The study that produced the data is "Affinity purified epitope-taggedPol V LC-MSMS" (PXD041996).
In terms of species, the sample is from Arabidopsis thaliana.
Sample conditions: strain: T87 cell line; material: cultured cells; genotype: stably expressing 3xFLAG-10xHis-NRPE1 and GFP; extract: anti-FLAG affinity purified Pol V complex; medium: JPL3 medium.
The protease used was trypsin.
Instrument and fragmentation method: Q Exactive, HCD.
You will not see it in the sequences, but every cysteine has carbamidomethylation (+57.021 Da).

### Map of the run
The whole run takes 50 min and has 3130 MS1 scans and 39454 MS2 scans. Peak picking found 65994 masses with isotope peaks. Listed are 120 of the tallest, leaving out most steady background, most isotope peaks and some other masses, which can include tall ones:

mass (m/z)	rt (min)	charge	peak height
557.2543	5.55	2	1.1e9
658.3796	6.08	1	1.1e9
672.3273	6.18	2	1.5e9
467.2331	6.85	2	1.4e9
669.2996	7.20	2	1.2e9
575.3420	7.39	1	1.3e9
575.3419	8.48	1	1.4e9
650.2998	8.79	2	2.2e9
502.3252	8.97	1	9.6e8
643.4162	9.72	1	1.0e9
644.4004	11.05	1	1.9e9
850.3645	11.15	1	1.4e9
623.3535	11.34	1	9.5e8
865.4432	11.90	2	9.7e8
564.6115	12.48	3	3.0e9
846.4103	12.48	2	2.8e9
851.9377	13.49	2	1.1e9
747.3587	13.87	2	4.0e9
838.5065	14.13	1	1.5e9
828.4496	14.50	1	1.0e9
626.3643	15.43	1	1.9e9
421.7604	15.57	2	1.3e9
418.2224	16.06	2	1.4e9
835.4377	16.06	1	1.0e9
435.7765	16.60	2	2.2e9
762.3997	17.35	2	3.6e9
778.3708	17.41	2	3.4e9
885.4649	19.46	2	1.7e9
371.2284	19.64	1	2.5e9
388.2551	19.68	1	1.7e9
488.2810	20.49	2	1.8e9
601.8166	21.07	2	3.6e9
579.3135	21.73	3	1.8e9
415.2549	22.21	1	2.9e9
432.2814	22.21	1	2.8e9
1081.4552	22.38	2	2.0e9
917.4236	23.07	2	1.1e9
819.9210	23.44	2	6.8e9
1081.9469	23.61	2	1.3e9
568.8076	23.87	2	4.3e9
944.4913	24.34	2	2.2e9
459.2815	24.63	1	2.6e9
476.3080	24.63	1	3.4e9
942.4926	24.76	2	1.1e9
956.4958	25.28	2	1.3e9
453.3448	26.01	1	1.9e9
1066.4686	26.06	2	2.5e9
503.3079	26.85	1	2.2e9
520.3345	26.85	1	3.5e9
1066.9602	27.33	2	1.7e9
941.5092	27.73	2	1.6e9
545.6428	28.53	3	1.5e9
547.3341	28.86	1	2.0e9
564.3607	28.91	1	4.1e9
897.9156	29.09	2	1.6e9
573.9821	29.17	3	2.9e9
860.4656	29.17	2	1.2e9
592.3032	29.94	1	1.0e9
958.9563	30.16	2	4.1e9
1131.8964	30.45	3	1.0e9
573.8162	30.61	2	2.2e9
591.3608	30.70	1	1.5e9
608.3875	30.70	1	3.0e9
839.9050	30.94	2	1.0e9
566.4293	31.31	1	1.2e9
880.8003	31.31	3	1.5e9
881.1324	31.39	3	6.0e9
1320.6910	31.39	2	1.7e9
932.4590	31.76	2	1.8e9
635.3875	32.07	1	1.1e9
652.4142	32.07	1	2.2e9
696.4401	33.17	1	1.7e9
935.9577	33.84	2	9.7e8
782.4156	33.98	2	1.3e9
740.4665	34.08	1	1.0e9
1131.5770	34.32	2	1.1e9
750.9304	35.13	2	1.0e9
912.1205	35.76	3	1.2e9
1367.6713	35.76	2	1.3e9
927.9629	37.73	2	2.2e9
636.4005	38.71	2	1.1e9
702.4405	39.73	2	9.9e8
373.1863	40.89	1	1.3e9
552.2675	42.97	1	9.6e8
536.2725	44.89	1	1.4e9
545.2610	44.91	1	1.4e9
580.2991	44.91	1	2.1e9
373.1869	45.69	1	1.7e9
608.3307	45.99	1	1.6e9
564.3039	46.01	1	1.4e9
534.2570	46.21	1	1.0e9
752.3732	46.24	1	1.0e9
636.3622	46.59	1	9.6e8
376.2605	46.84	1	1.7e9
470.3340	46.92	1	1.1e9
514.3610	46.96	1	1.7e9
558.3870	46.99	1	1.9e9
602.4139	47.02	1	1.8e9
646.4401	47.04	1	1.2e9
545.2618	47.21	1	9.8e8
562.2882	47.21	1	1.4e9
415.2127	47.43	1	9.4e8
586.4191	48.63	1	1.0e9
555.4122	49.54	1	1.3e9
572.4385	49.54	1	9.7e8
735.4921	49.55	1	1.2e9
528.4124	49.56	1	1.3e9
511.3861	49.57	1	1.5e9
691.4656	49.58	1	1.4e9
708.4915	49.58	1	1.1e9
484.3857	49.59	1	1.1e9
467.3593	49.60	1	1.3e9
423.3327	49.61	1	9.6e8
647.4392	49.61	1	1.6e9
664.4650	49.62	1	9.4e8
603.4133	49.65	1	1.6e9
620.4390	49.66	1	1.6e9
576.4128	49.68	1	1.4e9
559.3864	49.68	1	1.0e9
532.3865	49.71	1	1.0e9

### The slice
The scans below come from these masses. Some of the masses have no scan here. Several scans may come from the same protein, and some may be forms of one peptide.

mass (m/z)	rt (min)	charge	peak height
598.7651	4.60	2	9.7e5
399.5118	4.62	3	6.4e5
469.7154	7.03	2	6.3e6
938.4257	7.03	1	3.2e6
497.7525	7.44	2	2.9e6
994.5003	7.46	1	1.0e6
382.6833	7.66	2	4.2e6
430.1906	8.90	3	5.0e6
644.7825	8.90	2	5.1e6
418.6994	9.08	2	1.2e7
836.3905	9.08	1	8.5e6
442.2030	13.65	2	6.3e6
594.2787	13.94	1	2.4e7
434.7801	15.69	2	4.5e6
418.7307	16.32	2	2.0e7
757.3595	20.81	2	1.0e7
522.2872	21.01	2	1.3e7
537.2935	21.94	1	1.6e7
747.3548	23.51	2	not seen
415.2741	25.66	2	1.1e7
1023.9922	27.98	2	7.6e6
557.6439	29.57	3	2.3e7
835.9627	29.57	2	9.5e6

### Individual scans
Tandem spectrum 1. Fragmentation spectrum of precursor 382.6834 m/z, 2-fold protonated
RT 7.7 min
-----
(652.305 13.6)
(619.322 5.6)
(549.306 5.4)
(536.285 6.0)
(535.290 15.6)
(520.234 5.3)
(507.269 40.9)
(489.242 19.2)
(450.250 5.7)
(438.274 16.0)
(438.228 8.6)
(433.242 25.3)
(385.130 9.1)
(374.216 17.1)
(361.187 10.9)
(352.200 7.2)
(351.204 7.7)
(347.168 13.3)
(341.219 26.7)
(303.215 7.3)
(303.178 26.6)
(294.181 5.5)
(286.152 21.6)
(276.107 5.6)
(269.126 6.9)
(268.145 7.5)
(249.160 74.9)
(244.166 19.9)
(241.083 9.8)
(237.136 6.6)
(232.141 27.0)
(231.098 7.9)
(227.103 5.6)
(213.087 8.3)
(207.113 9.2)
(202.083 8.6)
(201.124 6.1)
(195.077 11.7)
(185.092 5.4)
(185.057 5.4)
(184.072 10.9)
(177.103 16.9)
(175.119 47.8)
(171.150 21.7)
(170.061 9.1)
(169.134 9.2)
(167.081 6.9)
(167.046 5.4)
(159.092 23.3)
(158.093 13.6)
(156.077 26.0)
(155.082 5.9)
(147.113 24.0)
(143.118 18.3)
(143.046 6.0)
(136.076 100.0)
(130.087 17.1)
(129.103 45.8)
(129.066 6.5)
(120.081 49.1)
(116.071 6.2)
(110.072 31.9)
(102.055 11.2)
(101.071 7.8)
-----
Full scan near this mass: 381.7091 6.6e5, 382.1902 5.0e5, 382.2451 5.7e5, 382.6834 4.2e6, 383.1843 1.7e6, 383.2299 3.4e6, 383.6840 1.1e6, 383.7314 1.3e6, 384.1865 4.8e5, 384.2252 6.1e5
What each peak is: {"y1 +K": 147.113, "y2 +F": 294.181, "y3 +G": 351.204, "y5 +PS": 535.290, "y5++": 268.145, "y1-H2O": 129.103, "y1-NH3": 130.087, "a2": 202.083, "immonium F": 120.081}
Leading candidate: NDPSGFK
Confidence: moderate
From: Protein EXPORTIN 1A (XPO1, Q9SMV6), if the peptide is right

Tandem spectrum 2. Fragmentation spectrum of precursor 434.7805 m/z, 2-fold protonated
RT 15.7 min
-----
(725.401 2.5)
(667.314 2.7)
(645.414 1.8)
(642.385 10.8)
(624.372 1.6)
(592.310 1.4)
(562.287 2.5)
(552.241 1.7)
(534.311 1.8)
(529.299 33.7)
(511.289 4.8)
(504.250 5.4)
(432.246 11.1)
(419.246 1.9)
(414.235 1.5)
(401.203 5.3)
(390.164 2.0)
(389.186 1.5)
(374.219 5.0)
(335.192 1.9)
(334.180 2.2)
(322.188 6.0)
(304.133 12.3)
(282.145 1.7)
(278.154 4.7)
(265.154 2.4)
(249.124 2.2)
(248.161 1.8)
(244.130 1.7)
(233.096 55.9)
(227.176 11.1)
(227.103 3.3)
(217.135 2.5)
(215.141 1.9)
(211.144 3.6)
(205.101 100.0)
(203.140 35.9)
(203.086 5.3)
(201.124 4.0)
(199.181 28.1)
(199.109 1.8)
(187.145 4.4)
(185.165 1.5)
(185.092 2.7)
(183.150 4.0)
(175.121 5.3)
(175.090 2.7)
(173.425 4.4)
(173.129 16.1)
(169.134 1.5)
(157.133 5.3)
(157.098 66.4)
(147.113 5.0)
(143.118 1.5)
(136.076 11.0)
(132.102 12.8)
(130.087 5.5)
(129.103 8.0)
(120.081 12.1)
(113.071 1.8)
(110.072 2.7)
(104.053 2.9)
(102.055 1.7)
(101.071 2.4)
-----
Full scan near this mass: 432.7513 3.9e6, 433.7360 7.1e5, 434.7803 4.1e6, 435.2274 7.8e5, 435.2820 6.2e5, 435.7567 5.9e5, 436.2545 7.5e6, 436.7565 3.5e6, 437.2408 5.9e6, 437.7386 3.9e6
What each peak is: {"y1 +K": 147.113, "y2 +T": 248.161, "y3 +S": 335.192, "y4 +P": 432.246, "y5 +P": 529.299, "y5++": 265.154, "y6 +L": 642.385, "b2 +II": 227.176, "y1-H2O": 129.103, "y1-NH3": 130.087, "y4-H2O": 414.235, "y5-H2O": 511.289, "y6-H2O": 624.372, "a2": 199.181, "PPS internal": 282.145}
Leading candidate: IILPPSTK
Confidence: very strong
From: Protein EXPORTIN 1A (XPO1, Q9SMV6)

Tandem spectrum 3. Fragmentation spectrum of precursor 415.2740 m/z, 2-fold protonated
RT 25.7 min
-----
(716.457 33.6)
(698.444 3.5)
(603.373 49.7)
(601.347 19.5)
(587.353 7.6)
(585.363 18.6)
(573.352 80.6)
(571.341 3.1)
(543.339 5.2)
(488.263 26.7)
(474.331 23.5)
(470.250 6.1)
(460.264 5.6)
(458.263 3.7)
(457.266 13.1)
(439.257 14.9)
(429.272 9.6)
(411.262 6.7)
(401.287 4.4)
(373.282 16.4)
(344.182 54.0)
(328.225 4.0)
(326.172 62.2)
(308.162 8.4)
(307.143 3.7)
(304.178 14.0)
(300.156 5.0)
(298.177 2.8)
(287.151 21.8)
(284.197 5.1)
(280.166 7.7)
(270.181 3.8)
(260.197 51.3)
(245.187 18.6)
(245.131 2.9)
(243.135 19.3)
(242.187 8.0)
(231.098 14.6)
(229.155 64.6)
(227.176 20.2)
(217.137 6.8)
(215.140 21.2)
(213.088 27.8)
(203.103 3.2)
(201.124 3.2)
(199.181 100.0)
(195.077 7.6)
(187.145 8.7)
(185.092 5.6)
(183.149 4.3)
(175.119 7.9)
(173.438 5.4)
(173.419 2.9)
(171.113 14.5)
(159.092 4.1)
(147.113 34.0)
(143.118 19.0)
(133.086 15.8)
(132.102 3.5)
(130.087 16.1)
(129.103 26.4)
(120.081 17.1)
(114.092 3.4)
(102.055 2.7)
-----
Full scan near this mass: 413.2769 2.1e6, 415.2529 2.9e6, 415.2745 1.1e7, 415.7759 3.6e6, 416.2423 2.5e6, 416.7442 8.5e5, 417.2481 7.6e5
What each peak is: {"y1 +K": 147.113, "y2 +L": 260.197, "y3 +L": 373.282, "y4 +T": 474.331, "y5 +E": 603.373, "y6 +L": 716.457, "b2 +LL": 227.176, "b4 +ET": 457.266, "y1-H2O": 129.103, "y1-NH3": 130.087, "y2-H2O": 242.187, "y4-NH3++": 229.155, "y5-H2O": 585.363, "y6-H2O": 698.444, "b4-H2O": 439.257, "a2": 199.181, "a3": 328.225, "a4": 429.272, "TL-CO internal": 187.145, "ET-CO internal": 203.103, "ET-H2O internal": 213.088, "TL internal": 215.140, "ET internal": 231.098, "LE internal": 243.135, "LET-H2O internal": 326.172, "LET internal": 344.182, "immonium E": 102.055}
Leading candidate: LLETLLK
Confidence: very strong
From: Protein EXPORTIN 1A (XPO1, Q9SMV6) (or a close relative)

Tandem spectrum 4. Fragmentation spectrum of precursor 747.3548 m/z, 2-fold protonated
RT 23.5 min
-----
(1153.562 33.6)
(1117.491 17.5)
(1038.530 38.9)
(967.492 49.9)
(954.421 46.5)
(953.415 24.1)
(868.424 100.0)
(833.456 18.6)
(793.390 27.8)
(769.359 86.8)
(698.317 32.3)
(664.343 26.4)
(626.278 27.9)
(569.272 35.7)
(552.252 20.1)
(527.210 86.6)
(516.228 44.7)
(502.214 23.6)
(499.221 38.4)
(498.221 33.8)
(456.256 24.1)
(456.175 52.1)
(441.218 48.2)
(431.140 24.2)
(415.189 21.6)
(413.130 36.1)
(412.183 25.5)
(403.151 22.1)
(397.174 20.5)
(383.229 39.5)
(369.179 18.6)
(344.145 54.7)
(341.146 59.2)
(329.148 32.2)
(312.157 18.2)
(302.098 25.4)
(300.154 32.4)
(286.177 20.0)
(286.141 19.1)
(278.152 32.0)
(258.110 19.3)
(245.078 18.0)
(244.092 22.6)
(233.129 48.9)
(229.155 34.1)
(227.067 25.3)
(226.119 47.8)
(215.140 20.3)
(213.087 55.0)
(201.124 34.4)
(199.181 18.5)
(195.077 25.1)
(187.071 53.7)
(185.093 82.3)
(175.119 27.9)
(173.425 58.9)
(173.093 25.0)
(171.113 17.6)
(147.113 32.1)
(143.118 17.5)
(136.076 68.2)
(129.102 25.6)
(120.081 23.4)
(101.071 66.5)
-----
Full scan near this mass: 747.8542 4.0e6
What each peak is: {"y1 +K": 147.113, "y2 +M": 278.152, "y3 +Y": 441.218, "y4 +Q": 569.272, "y5 +E": 698.317, "y6 +A": 769.359, "y7 +V": 868.424, "y8 +V": 967.492, "y9 +A": 1038.530, "y10 +D": 1153.562, "b2 +DP": 213.087, "b3 +Q": 341.146, "b4 +D": 456.175, "b5 +A": 527.210, "b6 +V": 626.278, "y1-H2O": 129.102, "y4-NH3": 552.252, "b2-H2O": 195.077, "a2": 185.093, "AV-CO internal": 143.118, "AV internal": 171.113, "DA internal": 187.071, "PQ internal": 226.119, "QD internal": 244.092, "EQ internal": 258.110, "DAV internal": 286.141, "VAE internal": 300.154, "AEQ internal": 329.148, "PQDA internal": 412.183, "immonium Q": 101.071, "immonium Y": 136.076}
Leading candidate: DPQDAVVAEQYMK
Confidence: very strong
From: Ubiquitin-conjugating enzyme E2 27 (UBC27, Q9FI61)

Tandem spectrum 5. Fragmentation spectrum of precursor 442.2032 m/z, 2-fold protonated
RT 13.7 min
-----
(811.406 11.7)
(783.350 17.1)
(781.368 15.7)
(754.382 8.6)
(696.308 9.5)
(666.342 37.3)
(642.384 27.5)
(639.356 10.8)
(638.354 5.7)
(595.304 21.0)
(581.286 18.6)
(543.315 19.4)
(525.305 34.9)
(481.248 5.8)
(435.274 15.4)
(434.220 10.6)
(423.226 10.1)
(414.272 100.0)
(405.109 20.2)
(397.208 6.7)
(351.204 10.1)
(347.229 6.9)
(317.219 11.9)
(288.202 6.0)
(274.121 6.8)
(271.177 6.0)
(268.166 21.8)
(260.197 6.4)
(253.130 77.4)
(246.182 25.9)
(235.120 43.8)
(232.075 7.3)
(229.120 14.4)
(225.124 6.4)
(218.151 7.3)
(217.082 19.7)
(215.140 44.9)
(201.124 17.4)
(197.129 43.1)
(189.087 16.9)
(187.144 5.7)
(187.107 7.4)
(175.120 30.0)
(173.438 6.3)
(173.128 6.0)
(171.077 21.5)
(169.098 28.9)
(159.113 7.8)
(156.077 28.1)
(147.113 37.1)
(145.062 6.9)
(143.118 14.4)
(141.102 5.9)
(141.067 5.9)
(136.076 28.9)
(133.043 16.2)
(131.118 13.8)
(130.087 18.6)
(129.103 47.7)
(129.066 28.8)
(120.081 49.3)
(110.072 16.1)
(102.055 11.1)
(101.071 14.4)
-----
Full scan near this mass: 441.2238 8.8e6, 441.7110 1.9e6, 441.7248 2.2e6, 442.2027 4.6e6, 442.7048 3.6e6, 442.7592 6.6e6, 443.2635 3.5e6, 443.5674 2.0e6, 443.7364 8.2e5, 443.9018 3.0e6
What each peak is: {"y1 +H": 156.077, "y2 +P": 253.130, "y4 +DI": 481.248, "b2 +IC": 274.121, "y2-H2O": 235.120, "immonium E": 102.055, "immonium H": 110.072, "immonium C(cam)": 133.043}
Leading candidate: ICEDIPH
Confidence: weak
From: Transportin-1 (TRN1, Q8H0U4), if the peptide is right

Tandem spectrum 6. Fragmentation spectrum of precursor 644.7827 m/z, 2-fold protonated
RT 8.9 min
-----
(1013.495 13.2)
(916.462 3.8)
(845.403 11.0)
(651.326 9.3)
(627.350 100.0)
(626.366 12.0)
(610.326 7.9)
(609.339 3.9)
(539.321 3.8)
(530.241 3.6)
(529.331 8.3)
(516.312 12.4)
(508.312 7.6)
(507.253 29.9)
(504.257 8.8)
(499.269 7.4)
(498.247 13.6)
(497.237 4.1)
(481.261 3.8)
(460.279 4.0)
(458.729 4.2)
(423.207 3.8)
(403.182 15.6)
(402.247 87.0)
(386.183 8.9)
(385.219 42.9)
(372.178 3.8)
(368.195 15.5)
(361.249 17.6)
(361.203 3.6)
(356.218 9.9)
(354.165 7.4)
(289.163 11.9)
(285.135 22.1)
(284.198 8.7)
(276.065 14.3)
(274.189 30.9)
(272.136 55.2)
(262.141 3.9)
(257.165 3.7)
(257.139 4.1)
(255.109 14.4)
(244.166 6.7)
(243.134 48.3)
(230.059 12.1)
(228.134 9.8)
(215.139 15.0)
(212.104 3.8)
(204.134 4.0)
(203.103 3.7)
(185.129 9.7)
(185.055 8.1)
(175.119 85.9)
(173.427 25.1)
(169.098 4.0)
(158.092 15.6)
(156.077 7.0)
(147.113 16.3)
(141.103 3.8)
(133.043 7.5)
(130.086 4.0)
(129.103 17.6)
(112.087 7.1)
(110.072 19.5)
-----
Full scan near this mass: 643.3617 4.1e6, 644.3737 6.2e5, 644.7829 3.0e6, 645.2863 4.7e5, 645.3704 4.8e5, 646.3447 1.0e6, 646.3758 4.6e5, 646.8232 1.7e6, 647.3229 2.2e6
What each peak is: {"y1 +K": 147.113, "y4 +YGH": 504.257, "y5 +F": 651.326, "y7 +GH": 845.403, "y7++": 423.207, "y8++ +A": 458.729, "y9 +P": 1013.495, "y9++": 507.253, "b2 +CD": 276.065, "y1-H2O": 129.103, "y1-NH3": 130.086, "y6-NH3++": 386.183, "a1": 133.043, "immonium H": 110.072}
Leading candidate: CDPAGHFYGHK
Confidence: strong
From: Proteasome subunit alpha type-6-B (PAA2, O81147) (or a close relative)

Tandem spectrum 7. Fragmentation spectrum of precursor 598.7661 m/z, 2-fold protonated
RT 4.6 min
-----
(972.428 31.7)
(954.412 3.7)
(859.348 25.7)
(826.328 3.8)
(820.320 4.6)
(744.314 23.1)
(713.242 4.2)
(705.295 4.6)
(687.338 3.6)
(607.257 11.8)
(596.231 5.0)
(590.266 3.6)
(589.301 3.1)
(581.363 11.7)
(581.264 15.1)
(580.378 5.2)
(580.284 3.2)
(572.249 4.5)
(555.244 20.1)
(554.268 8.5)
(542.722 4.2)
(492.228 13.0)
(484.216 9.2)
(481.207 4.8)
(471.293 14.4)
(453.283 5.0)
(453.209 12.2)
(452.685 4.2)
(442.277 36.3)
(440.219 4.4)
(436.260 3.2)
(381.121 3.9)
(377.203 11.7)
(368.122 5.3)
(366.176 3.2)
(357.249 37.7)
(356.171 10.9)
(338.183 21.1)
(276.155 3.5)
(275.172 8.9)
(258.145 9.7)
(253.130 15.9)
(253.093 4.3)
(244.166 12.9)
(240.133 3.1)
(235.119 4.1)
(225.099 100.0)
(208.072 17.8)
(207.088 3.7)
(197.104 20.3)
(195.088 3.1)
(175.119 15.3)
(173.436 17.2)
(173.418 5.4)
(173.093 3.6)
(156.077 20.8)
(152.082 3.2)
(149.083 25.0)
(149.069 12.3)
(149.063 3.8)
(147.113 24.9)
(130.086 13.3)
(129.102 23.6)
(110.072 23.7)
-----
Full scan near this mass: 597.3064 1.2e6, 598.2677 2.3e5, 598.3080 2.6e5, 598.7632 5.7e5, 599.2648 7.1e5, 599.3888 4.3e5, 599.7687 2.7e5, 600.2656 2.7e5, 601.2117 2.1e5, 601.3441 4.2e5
What each peak is: {"y1 +K": 147.113, "y2 +E": 276.155, "y3 +T": 377.203, "y4 +D": 492.228, "y5 +D": 607.257, "y6 +H": 744.314, "y7 +D": 859.348, "y8 +L": 972.428, "y9++ +H": 555.244, "b2 +SH": 225.099, "b3 +L": 338.183, "b4 +D": 453.209, "b5 +H": 590.266, "b6 +D": 705.295, "b7 +D": 820.320, "y1-H2O": 129.102, "y1-NH3": 130.086, "y2-H2O": 258.145, "y8-H2O": 954.412, "b2-H2O": 207.088, "a2": 197.104, "DH internal": 253.093, "HLD internal": 366.176, "DHD internal": 368.122, "LDHD internal": 481.207, "immonium H": 110.072}
Leading candidate: SHLDHDDTEK
Confidence: very strong
From: Protein EXPORTIN 1A (XPO1, Q9SMV6)

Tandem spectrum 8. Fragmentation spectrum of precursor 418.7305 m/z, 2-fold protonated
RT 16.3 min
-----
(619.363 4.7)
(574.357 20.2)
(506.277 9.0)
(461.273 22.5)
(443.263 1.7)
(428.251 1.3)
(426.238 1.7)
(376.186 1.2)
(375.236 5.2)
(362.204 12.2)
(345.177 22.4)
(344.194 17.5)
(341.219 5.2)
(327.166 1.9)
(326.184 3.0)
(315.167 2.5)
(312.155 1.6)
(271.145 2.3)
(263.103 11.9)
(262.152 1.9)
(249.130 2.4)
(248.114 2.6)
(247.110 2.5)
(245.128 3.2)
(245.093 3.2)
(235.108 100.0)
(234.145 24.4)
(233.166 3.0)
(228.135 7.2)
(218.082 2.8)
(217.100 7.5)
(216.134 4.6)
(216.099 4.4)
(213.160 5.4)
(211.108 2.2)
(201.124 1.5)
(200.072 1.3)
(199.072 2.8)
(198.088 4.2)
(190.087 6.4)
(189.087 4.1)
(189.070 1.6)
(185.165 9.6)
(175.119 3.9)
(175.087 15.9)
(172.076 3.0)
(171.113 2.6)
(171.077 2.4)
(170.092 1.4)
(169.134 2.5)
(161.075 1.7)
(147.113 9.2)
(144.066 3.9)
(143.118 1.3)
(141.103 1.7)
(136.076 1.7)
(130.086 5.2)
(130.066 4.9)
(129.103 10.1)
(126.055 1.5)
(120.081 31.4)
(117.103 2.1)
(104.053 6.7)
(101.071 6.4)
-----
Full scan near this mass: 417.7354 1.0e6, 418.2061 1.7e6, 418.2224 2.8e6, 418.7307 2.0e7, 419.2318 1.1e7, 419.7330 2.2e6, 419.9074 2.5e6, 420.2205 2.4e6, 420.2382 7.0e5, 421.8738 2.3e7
What each peak is: {"y1 +K": 147.113, "y2 +S": 234.145, "y3 +Q": 362.204, "y4 +V": 461.273, "y5 +L": 574.357, "b2 +DF": 263.103, "b3 +L": 376.186, "y1-H2O": 129.103, "y1-NH3": 130.086, "y2-H2O": 216.134, "y3-H2O": 344.194, "y3-NH3": 345.177, "y4-H2O": 443.263, "b2-H2O": 245.093, "a2": 235.108, "LV-CO internal": 185.165, "QS-H2O internal": 198.088, "LV internal": 213.160, "QS internal": 216.099, "VQ internal": 228.135, "VQS internal": 315.167, "LVQ internal": 341.219, "LVQS internal": 428.251, "immonium Q": 101.071, "immonium F": 120.081}
Leading candidate: DFLVQSK
Confidence: moderate
From: Protein EXPORTIN 1A (XPO1, Q9SMV6), if the peptide is right

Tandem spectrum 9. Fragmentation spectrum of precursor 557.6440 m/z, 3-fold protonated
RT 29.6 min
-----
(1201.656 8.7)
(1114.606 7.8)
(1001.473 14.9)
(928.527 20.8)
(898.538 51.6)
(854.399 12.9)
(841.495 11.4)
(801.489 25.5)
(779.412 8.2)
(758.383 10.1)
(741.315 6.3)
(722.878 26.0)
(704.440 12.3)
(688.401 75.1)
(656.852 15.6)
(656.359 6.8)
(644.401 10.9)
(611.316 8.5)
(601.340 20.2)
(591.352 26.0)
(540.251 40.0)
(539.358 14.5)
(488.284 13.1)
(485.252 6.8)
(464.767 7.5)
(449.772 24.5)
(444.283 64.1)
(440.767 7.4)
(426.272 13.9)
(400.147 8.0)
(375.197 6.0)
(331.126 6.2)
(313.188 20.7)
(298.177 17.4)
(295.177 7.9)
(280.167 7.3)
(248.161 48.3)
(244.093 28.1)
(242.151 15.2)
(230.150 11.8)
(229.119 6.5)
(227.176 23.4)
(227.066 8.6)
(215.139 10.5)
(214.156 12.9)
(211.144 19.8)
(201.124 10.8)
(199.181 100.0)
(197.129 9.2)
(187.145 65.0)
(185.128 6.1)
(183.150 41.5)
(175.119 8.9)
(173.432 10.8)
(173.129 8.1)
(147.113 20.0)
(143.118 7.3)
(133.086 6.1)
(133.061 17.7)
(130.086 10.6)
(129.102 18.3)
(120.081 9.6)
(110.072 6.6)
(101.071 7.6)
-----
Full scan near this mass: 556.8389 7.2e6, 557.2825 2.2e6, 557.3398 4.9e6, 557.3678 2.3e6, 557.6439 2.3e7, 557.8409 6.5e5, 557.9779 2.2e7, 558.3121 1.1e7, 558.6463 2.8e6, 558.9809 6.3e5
What each peak is: {"y1 +K": 147.113, "y2 +T": 248.161, "y4 +PV": 444.283, "y5 +F": 591.352, "y6 +L": 704.440, "y7 +H": 841.495, "y8 +S": 928.527, "y8++": 464.767, "y11 +SSV": 1201.656, "y11++": 601.340, "y13++ +DQ": 722.878, "y14++ +L": 779.412, "b2 +LL": 227.176, "y1-H2O": 129.102, "y1-NH3": 130.086, "y2-H2O": 230.150, "y4-H2O": 426.272, "y12-H2O++": 656.359, "y12-NH3++": 656.852, "a2": 199.181, "VT-CO internal": 173.129, "PV internal": 197.129, "VT internal": 201.124, "LD internal": 229.119, "DQ internal": 244.093, "PVT-H2O internal": 280.167, "PVT internal": 298.177, "DQS internal": 331.126, "SHLF internal": 485.252, "immonium Q": 101.071, "immonium H": 110.072, "immonium F": 120.081}
Leading candidate: LLDQSSVSHLFPVTK
Confidence: very strong
From: Proteasome subunit alpha type-6-B (PAA2, O81147)

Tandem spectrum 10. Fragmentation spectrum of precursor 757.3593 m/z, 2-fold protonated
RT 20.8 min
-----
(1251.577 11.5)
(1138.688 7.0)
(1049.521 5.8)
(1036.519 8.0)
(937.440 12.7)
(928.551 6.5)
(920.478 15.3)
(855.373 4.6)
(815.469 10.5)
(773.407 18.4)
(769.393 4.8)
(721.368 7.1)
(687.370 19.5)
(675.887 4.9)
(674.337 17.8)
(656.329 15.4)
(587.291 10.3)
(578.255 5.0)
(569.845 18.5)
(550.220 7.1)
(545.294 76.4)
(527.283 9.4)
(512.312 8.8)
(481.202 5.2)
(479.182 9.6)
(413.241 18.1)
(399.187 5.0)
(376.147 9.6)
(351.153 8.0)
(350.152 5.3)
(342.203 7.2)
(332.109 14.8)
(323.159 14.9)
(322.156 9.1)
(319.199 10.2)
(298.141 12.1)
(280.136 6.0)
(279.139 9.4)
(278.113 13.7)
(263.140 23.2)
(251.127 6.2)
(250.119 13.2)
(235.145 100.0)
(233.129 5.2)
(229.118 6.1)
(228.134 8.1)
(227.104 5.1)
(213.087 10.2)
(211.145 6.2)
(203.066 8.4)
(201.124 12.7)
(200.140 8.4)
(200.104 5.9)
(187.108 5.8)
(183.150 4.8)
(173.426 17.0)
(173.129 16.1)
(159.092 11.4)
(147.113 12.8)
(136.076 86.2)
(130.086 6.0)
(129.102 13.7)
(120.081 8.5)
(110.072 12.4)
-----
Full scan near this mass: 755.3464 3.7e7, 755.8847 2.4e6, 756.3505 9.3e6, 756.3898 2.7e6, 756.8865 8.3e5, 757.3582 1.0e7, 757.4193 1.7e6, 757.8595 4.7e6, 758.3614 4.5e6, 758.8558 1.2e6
What each peak is: {"y1 +K": 147.113, "y3 +AT": 319.199, "y5 +PE": 545.294, "y6 +E": 674.337, "y7 +V": 773.407, "y8 +F": 920.478, "y9 +E": 1049.521, "y11 +SD": 1251.577, "b2 +YV": 263.140, "y1-H2O": 129.102, "y1-NH3": 130.086, "y5-H2O": 527.283, "y6-H2O": 656.329, "a2": 235.145, "VS internal": 187.108, "VE-CO internal": 201.124, "SD internal": 203.066, "EP internal": 227.104, "VE internal": 229.118, "PEA internal": 298.141, "SDE internal": 332.109, "PEAT internal": 399.187, "SDEF internal": 479.182, "immonium F": 120.081, "immonium Y": 136.076}
Leading candidate: YVSDEFVEPEATK
Confidence: very strong
From: Nuclear transport factor 2 (NTF2) family protein with RNA binding (RRM-RBD-RNP motifs) domain-containing protein (At2g03640, F4IT98)
Probable second peptide in the scan: YPDPLIKPNDTIK [z=2] - y6 687.370, y7 815.469, y8 928.551, y10 1138.688

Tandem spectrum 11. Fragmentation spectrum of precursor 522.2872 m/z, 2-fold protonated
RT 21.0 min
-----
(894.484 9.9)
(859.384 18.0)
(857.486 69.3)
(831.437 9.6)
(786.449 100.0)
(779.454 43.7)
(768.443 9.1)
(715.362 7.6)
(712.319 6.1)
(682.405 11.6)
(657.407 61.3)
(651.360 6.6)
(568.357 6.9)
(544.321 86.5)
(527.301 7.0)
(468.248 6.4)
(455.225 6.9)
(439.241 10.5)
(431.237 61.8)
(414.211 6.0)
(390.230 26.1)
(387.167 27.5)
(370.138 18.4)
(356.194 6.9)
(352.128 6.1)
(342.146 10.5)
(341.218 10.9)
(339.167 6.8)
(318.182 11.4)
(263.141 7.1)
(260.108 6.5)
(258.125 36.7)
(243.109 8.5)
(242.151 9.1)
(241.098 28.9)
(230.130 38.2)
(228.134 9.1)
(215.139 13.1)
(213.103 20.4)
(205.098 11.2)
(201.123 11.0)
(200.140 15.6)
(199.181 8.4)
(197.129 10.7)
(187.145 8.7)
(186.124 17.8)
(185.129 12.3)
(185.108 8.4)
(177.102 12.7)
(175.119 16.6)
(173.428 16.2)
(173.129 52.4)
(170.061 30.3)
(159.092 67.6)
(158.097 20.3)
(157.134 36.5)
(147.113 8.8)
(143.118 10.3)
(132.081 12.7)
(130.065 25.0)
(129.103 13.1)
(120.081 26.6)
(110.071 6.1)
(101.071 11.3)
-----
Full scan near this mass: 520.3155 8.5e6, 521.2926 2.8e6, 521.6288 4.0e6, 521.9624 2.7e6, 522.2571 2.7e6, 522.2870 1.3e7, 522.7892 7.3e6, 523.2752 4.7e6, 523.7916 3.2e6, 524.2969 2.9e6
What each peak is: {"y1 +R": 175.119, "y4 +GQA": 431.237, "y5 +I": 544.321, "y6 +I": 657.407, "y7 +E": 786.449, "y8 +A": 857.486, "b2 +WA": 258.125, "b3 +E": 387.167, "y4-NH3": 414.211, "y5-NH3": 527.301, "y7-H2O": 768.443, "a2": 230.130, "immonium Q": 101.071, "immonium W": 159.092}
Leading candidate: WAEIIGQAR
Confidence: very strong
From: Protein EXPORTIN 1A (XPO1, Q9SMV6) (or a close relative)

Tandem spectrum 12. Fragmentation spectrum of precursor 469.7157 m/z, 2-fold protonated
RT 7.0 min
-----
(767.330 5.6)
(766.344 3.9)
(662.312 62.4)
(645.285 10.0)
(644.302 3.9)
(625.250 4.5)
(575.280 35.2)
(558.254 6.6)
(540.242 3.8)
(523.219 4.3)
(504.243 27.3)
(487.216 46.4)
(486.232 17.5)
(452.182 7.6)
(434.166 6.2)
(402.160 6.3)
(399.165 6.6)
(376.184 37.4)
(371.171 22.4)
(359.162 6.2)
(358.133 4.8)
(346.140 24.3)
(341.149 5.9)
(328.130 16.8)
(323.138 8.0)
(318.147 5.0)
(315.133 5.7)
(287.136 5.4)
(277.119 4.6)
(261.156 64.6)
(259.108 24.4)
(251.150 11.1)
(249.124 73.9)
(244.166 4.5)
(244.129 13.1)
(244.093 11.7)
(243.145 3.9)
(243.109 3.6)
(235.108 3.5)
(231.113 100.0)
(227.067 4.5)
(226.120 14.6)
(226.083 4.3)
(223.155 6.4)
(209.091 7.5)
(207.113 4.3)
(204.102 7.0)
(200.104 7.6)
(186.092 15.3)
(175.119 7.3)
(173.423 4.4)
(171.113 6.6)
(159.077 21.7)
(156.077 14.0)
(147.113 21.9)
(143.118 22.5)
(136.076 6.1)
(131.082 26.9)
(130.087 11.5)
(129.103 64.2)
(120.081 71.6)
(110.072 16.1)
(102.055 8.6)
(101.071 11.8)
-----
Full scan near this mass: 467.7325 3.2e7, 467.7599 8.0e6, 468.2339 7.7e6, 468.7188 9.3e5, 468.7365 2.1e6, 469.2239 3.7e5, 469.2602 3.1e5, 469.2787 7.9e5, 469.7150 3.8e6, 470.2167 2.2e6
What each peak is: {"y1 +K": 147.113, "y2 +N": 261.156, "y3 +D": 376.184, "y4 +Q": 504.243, "y5 +A": 575.280, "y6 +S": 662.312, "b2 +EF": 277.119, "y1-H2O": 129.103, "y1-NH3": 130.087, "y2-H2O": 243.145, "y2-NH3": 244.129, "y4-H2O": 486.232, "y4-NH3": 487.216, "y5-NH3": 558.254, "y6-H2O": 644.302, "y6-NH3": 645.285, "b2-H2O": 259.108, "b3-H2O": 346.140, "a1": 102.055, "a2": 249.124, "SA-CO internal": 131.082, "SA internal": 159.077, "AQ internal": 200.104, "FS-CO internal": 207.113, "FS internal": 235.108, "QD internal": 244.093, "SAQ internal": 287.136, "AQD internal": 315.133, "SAQD internal": 402.160, "immonium Q": 101.071, "immonium F": 120.081}
Leading candidate: EFSAQDNK
Confidence: very strong
From: Protein EXPORTIN 1A (XPO1, Q9SMV6) (or a close relative)

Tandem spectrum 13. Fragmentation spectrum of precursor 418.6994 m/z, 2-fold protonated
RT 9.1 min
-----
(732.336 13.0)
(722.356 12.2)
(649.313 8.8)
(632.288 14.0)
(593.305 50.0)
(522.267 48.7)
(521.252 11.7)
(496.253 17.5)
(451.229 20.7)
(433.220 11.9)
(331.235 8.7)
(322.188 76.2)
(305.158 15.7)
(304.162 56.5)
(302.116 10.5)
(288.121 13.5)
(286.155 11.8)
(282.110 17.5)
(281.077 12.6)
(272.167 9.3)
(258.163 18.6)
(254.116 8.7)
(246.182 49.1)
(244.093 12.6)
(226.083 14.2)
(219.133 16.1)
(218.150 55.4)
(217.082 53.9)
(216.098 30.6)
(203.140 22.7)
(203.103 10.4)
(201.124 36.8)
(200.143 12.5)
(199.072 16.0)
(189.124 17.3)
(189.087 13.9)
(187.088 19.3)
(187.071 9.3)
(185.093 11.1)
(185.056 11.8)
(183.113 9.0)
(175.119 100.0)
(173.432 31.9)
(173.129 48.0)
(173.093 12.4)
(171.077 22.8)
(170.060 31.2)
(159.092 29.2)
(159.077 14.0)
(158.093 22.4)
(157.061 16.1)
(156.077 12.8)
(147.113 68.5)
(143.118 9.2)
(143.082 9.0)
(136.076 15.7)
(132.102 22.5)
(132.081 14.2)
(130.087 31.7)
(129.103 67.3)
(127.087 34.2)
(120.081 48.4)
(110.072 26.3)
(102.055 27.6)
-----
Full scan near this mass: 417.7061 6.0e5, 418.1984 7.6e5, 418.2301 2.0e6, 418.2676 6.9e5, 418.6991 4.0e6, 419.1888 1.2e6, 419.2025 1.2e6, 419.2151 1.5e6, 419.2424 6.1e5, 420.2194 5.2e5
What each peak is: {"y1 +R": 175.119, "y2 +F": 322.188, "y3 +E": 451.229, "y4 +A": 522.267, "y5 +A": 593.305, "b2 +NE": 244.093, "y1-NH3": 158.093, "y2-NH3": 305.158, "y3-H2O": 433.220, "b2-H2O": 226.083, "a2": 216.098, "immonium E": 102.055, "immonium F": 120.081}
Leading candidate: NEAAEFR
Confidence: very strong
From: Proteasome subunit alpha type-6-B (PAA2, O81147)

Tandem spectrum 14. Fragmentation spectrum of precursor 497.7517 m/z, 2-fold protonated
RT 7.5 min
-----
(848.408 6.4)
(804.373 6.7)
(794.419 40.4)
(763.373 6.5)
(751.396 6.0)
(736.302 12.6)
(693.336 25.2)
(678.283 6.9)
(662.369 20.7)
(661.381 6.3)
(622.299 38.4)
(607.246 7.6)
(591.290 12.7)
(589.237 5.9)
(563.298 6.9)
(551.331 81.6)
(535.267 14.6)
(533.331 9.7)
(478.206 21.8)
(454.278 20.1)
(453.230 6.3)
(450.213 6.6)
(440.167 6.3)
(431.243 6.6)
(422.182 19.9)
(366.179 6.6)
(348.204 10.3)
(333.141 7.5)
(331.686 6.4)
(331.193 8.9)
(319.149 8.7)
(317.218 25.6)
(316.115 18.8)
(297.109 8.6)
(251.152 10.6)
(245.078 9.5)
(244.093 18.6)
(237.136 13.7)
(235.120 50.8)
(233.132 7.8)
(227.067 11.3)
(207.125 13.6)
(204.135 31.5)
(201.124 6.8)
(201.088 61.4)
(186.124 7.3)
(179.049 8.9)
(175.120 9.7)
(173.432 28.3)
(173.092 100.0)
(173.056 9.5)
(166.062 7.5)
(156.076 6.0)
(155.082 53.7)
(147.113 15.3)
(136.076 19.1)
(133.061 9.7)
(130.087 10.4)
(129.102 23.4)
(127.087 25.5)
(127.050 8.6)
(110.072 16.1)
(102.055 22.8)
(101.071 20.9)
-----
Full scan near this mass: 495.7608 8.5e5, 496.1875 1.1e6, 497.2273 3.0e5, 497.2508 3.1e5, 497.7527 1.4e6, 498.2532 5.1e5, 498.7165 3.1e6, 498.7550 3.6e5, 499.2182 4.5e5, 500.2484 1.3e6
What each peak is: {"y1 +K": 147.113, "y2 +G": 204.135, "y3 +I": 317.218, "y4 +H": 454.278, "y5 +P": 551.331, "y7 +DQ": 794.419, "b2 +AE": 201.088, "b3 +D": 316.115, "b6 +QPH": 678.283, "y1-H2O": 129.102, "y1-NH3": 130.087, "y2-H2O": 186.124, "y6-NH3": 662.369, "y6-NH3++": 331.686, "y8-H2O++": 453.230, "a2": 173.092, "PH-CO internal": 207.125, "ED-H2O internal": 227.067, "PH internal": 235.120, "DQ internal": 244.093, "ED internal": 245.078, "HI internal": 251.152, "PHI internal": 348.204, "DQPH internal": 478.206, "immonium Q": 101.071, "immonium E": 102.055, "immonium H": 110.072}
Leading candidate: AEDQPHIGK
Confidence: very strong
From: Protein EXPORTIN 1A (XPO1, Q9SMV6)

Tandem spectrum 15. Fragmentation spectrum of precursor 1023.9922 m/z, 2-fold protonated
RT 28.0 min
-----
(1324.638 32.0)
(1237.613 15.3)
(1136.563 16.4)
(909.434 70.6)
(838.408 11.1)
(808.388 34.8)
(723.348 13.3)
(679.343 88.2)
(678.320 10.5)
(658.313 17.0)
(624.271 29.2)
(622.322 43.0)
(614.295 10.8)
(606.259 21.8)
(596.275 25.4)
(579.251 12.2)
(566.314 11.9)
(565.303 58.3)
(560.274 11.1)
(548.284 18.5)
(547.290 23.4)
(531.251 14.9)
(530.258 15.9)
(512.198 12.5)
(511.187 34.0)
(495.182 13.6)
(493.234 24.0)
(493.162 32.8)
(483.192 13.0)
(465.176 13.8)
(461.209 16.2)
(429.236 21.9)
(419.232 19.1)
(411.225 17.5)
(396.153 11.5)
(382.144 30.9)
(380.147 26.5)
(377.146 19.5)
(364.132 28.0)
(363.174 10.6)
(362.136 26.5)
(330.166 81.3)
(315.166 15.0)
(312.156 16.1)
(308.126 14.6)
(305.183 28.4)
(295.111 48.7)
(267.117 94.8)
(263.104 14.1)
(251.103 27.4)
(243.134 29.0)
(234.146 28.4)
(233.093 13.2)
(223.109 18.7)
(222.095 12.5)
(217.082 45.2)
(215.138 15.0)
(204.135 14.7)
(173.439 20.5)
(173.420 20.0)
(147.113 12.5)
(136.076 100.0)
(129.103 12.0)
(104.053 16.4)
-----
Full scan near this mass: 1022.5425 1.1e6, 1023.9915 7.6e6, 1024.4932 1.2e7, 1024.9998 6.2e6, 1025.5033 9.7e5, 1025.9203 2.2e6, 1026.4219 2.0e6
What each peak is: {"y1 +K": 147.113, "y2 +S": 234.146, "y3 +A": 305.183, "y5 +PY": 565.303, "y6 +G": 622.322, "y7 +G": 679.343, "y8 +E": 808.388, "y9 +T": 909.434, "y11 +NI": 1136.563, "y12 +T": 1237.613, "y13 +S": 1324.638, "b2 +MY": 295.111, "b3 +S": 382.144, "b4 +E": 511.187, "b5 +L": 624.271, "b6 +V": 723.348, "y1-H2O": 129.103, "y5-H2O": 547.290, "y11-NH3++": 560.274, "b3-H2O": 364.132, "b5-H2O": 606.259, "a2": 267.117, "a4": 483.192, "a5": 596.275, "IT internal": 215.138, "SE internal": 217.082, "YS-CO internal": 223.109, "YS-H2O internal": 233.093, "EL internal": 243.134, "YS internal": 251.103, "SEL-H2O internal": 312.156, "SEL internal": 330.166, "YSE-H2O internal": 362.136, "YSE internal": 380.147, "SELV internal": 429.236, "YSEL internal": 493.234, "immonium M": 104.053, "immonium Y": 136.076}
Leading candidate: MYSELVSTNITEGGPYASK
Confidence: very strong
From: Protein EXPORTIN 1A (XPO1, Q9SMV6)

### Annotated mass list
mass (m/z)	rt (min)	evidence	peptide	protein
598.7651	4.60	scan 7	SHLDHDDTEK	XPO1
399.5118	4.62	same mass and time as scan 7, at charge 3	SHLDHDDTEK	XPO1
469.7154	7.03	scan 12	EFSAQDNK	XPO1 (or a close relative)
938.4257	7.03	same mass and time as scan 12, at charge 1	EFSAQDNK	XPO1 (or a close relative)
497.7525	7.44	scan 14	AEDQPHIGK	XPO1
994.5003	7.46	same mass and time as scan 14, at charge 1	AEDQPHIGK	XPO1
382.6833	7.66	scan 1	NDPSGFK (uncertain)	XPO1, if the peptide is right
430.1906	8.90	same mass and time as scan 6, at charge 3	CDPAGHFYGHK	PAA2 (or a close relative)
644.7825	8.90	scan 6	CDPAGHFYGHK	PAA2 (or a close relative)
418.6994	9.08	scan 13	NEAAEFR	PAA2
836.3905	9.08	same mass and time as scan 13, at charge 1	NEAAEFR	PAA2
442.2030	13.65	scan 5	ICEDIPH (uncertain)	TRN1, if the peptide is right
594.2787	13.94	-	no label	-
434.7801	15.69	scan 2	IILPPSTK	XPO1
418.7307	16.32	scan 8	DFLVQSK (uncertain)	XPO1, if the peptide is right
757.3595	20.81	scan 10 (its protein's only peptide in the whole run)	YVSDEFVEPEATK	Nuclear transport factor 2 (NTF2) family protein with RNA binding (RRM-RBD-RNP motifs) domain-containing protein (F4IT98) (rests on one peptide)
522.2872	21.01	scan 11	WAEIIGQAR	XPO1 (or a close relative)
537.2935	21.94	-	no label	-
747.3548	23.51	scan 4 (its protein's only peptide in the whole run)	DPQDAVVAEQYMK	UBC27 (rests on one peptide)
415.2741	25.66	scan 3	LLETLLK	XPO1 (or a close relative)
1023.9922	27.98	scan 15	MYSELVSTNITEGGPYASK	XPO1
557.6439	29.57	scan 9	LLDQSSVSHLFPVTK	PAA2
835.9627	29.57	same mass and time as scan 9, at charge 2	LLDQSSVSHLFPVTK	PAA2

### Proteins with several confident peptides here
- Scans 2, 3, 7, 11, 12, 14 and 15: 7 peptides of Protein EXPORTIN 1A (XPO1, Q9SMV6). These scans cover residues 237-243, 287-294, 468-477, 668-676, 726-744, 769-777 and 1031-1038 of its 1075 residues. 3 of the peptides could also come from a close relative. Scans 1 and 8 may belong here too.
- Scans 6, 9 and 13: 3 peptides of Proteasome subunit alpha type-6-B (PAA2, O81147). These scans cover residues 60-74, 96-102 and 154-164 of its 246 residues. 1 of the peptides could also come from a close relative.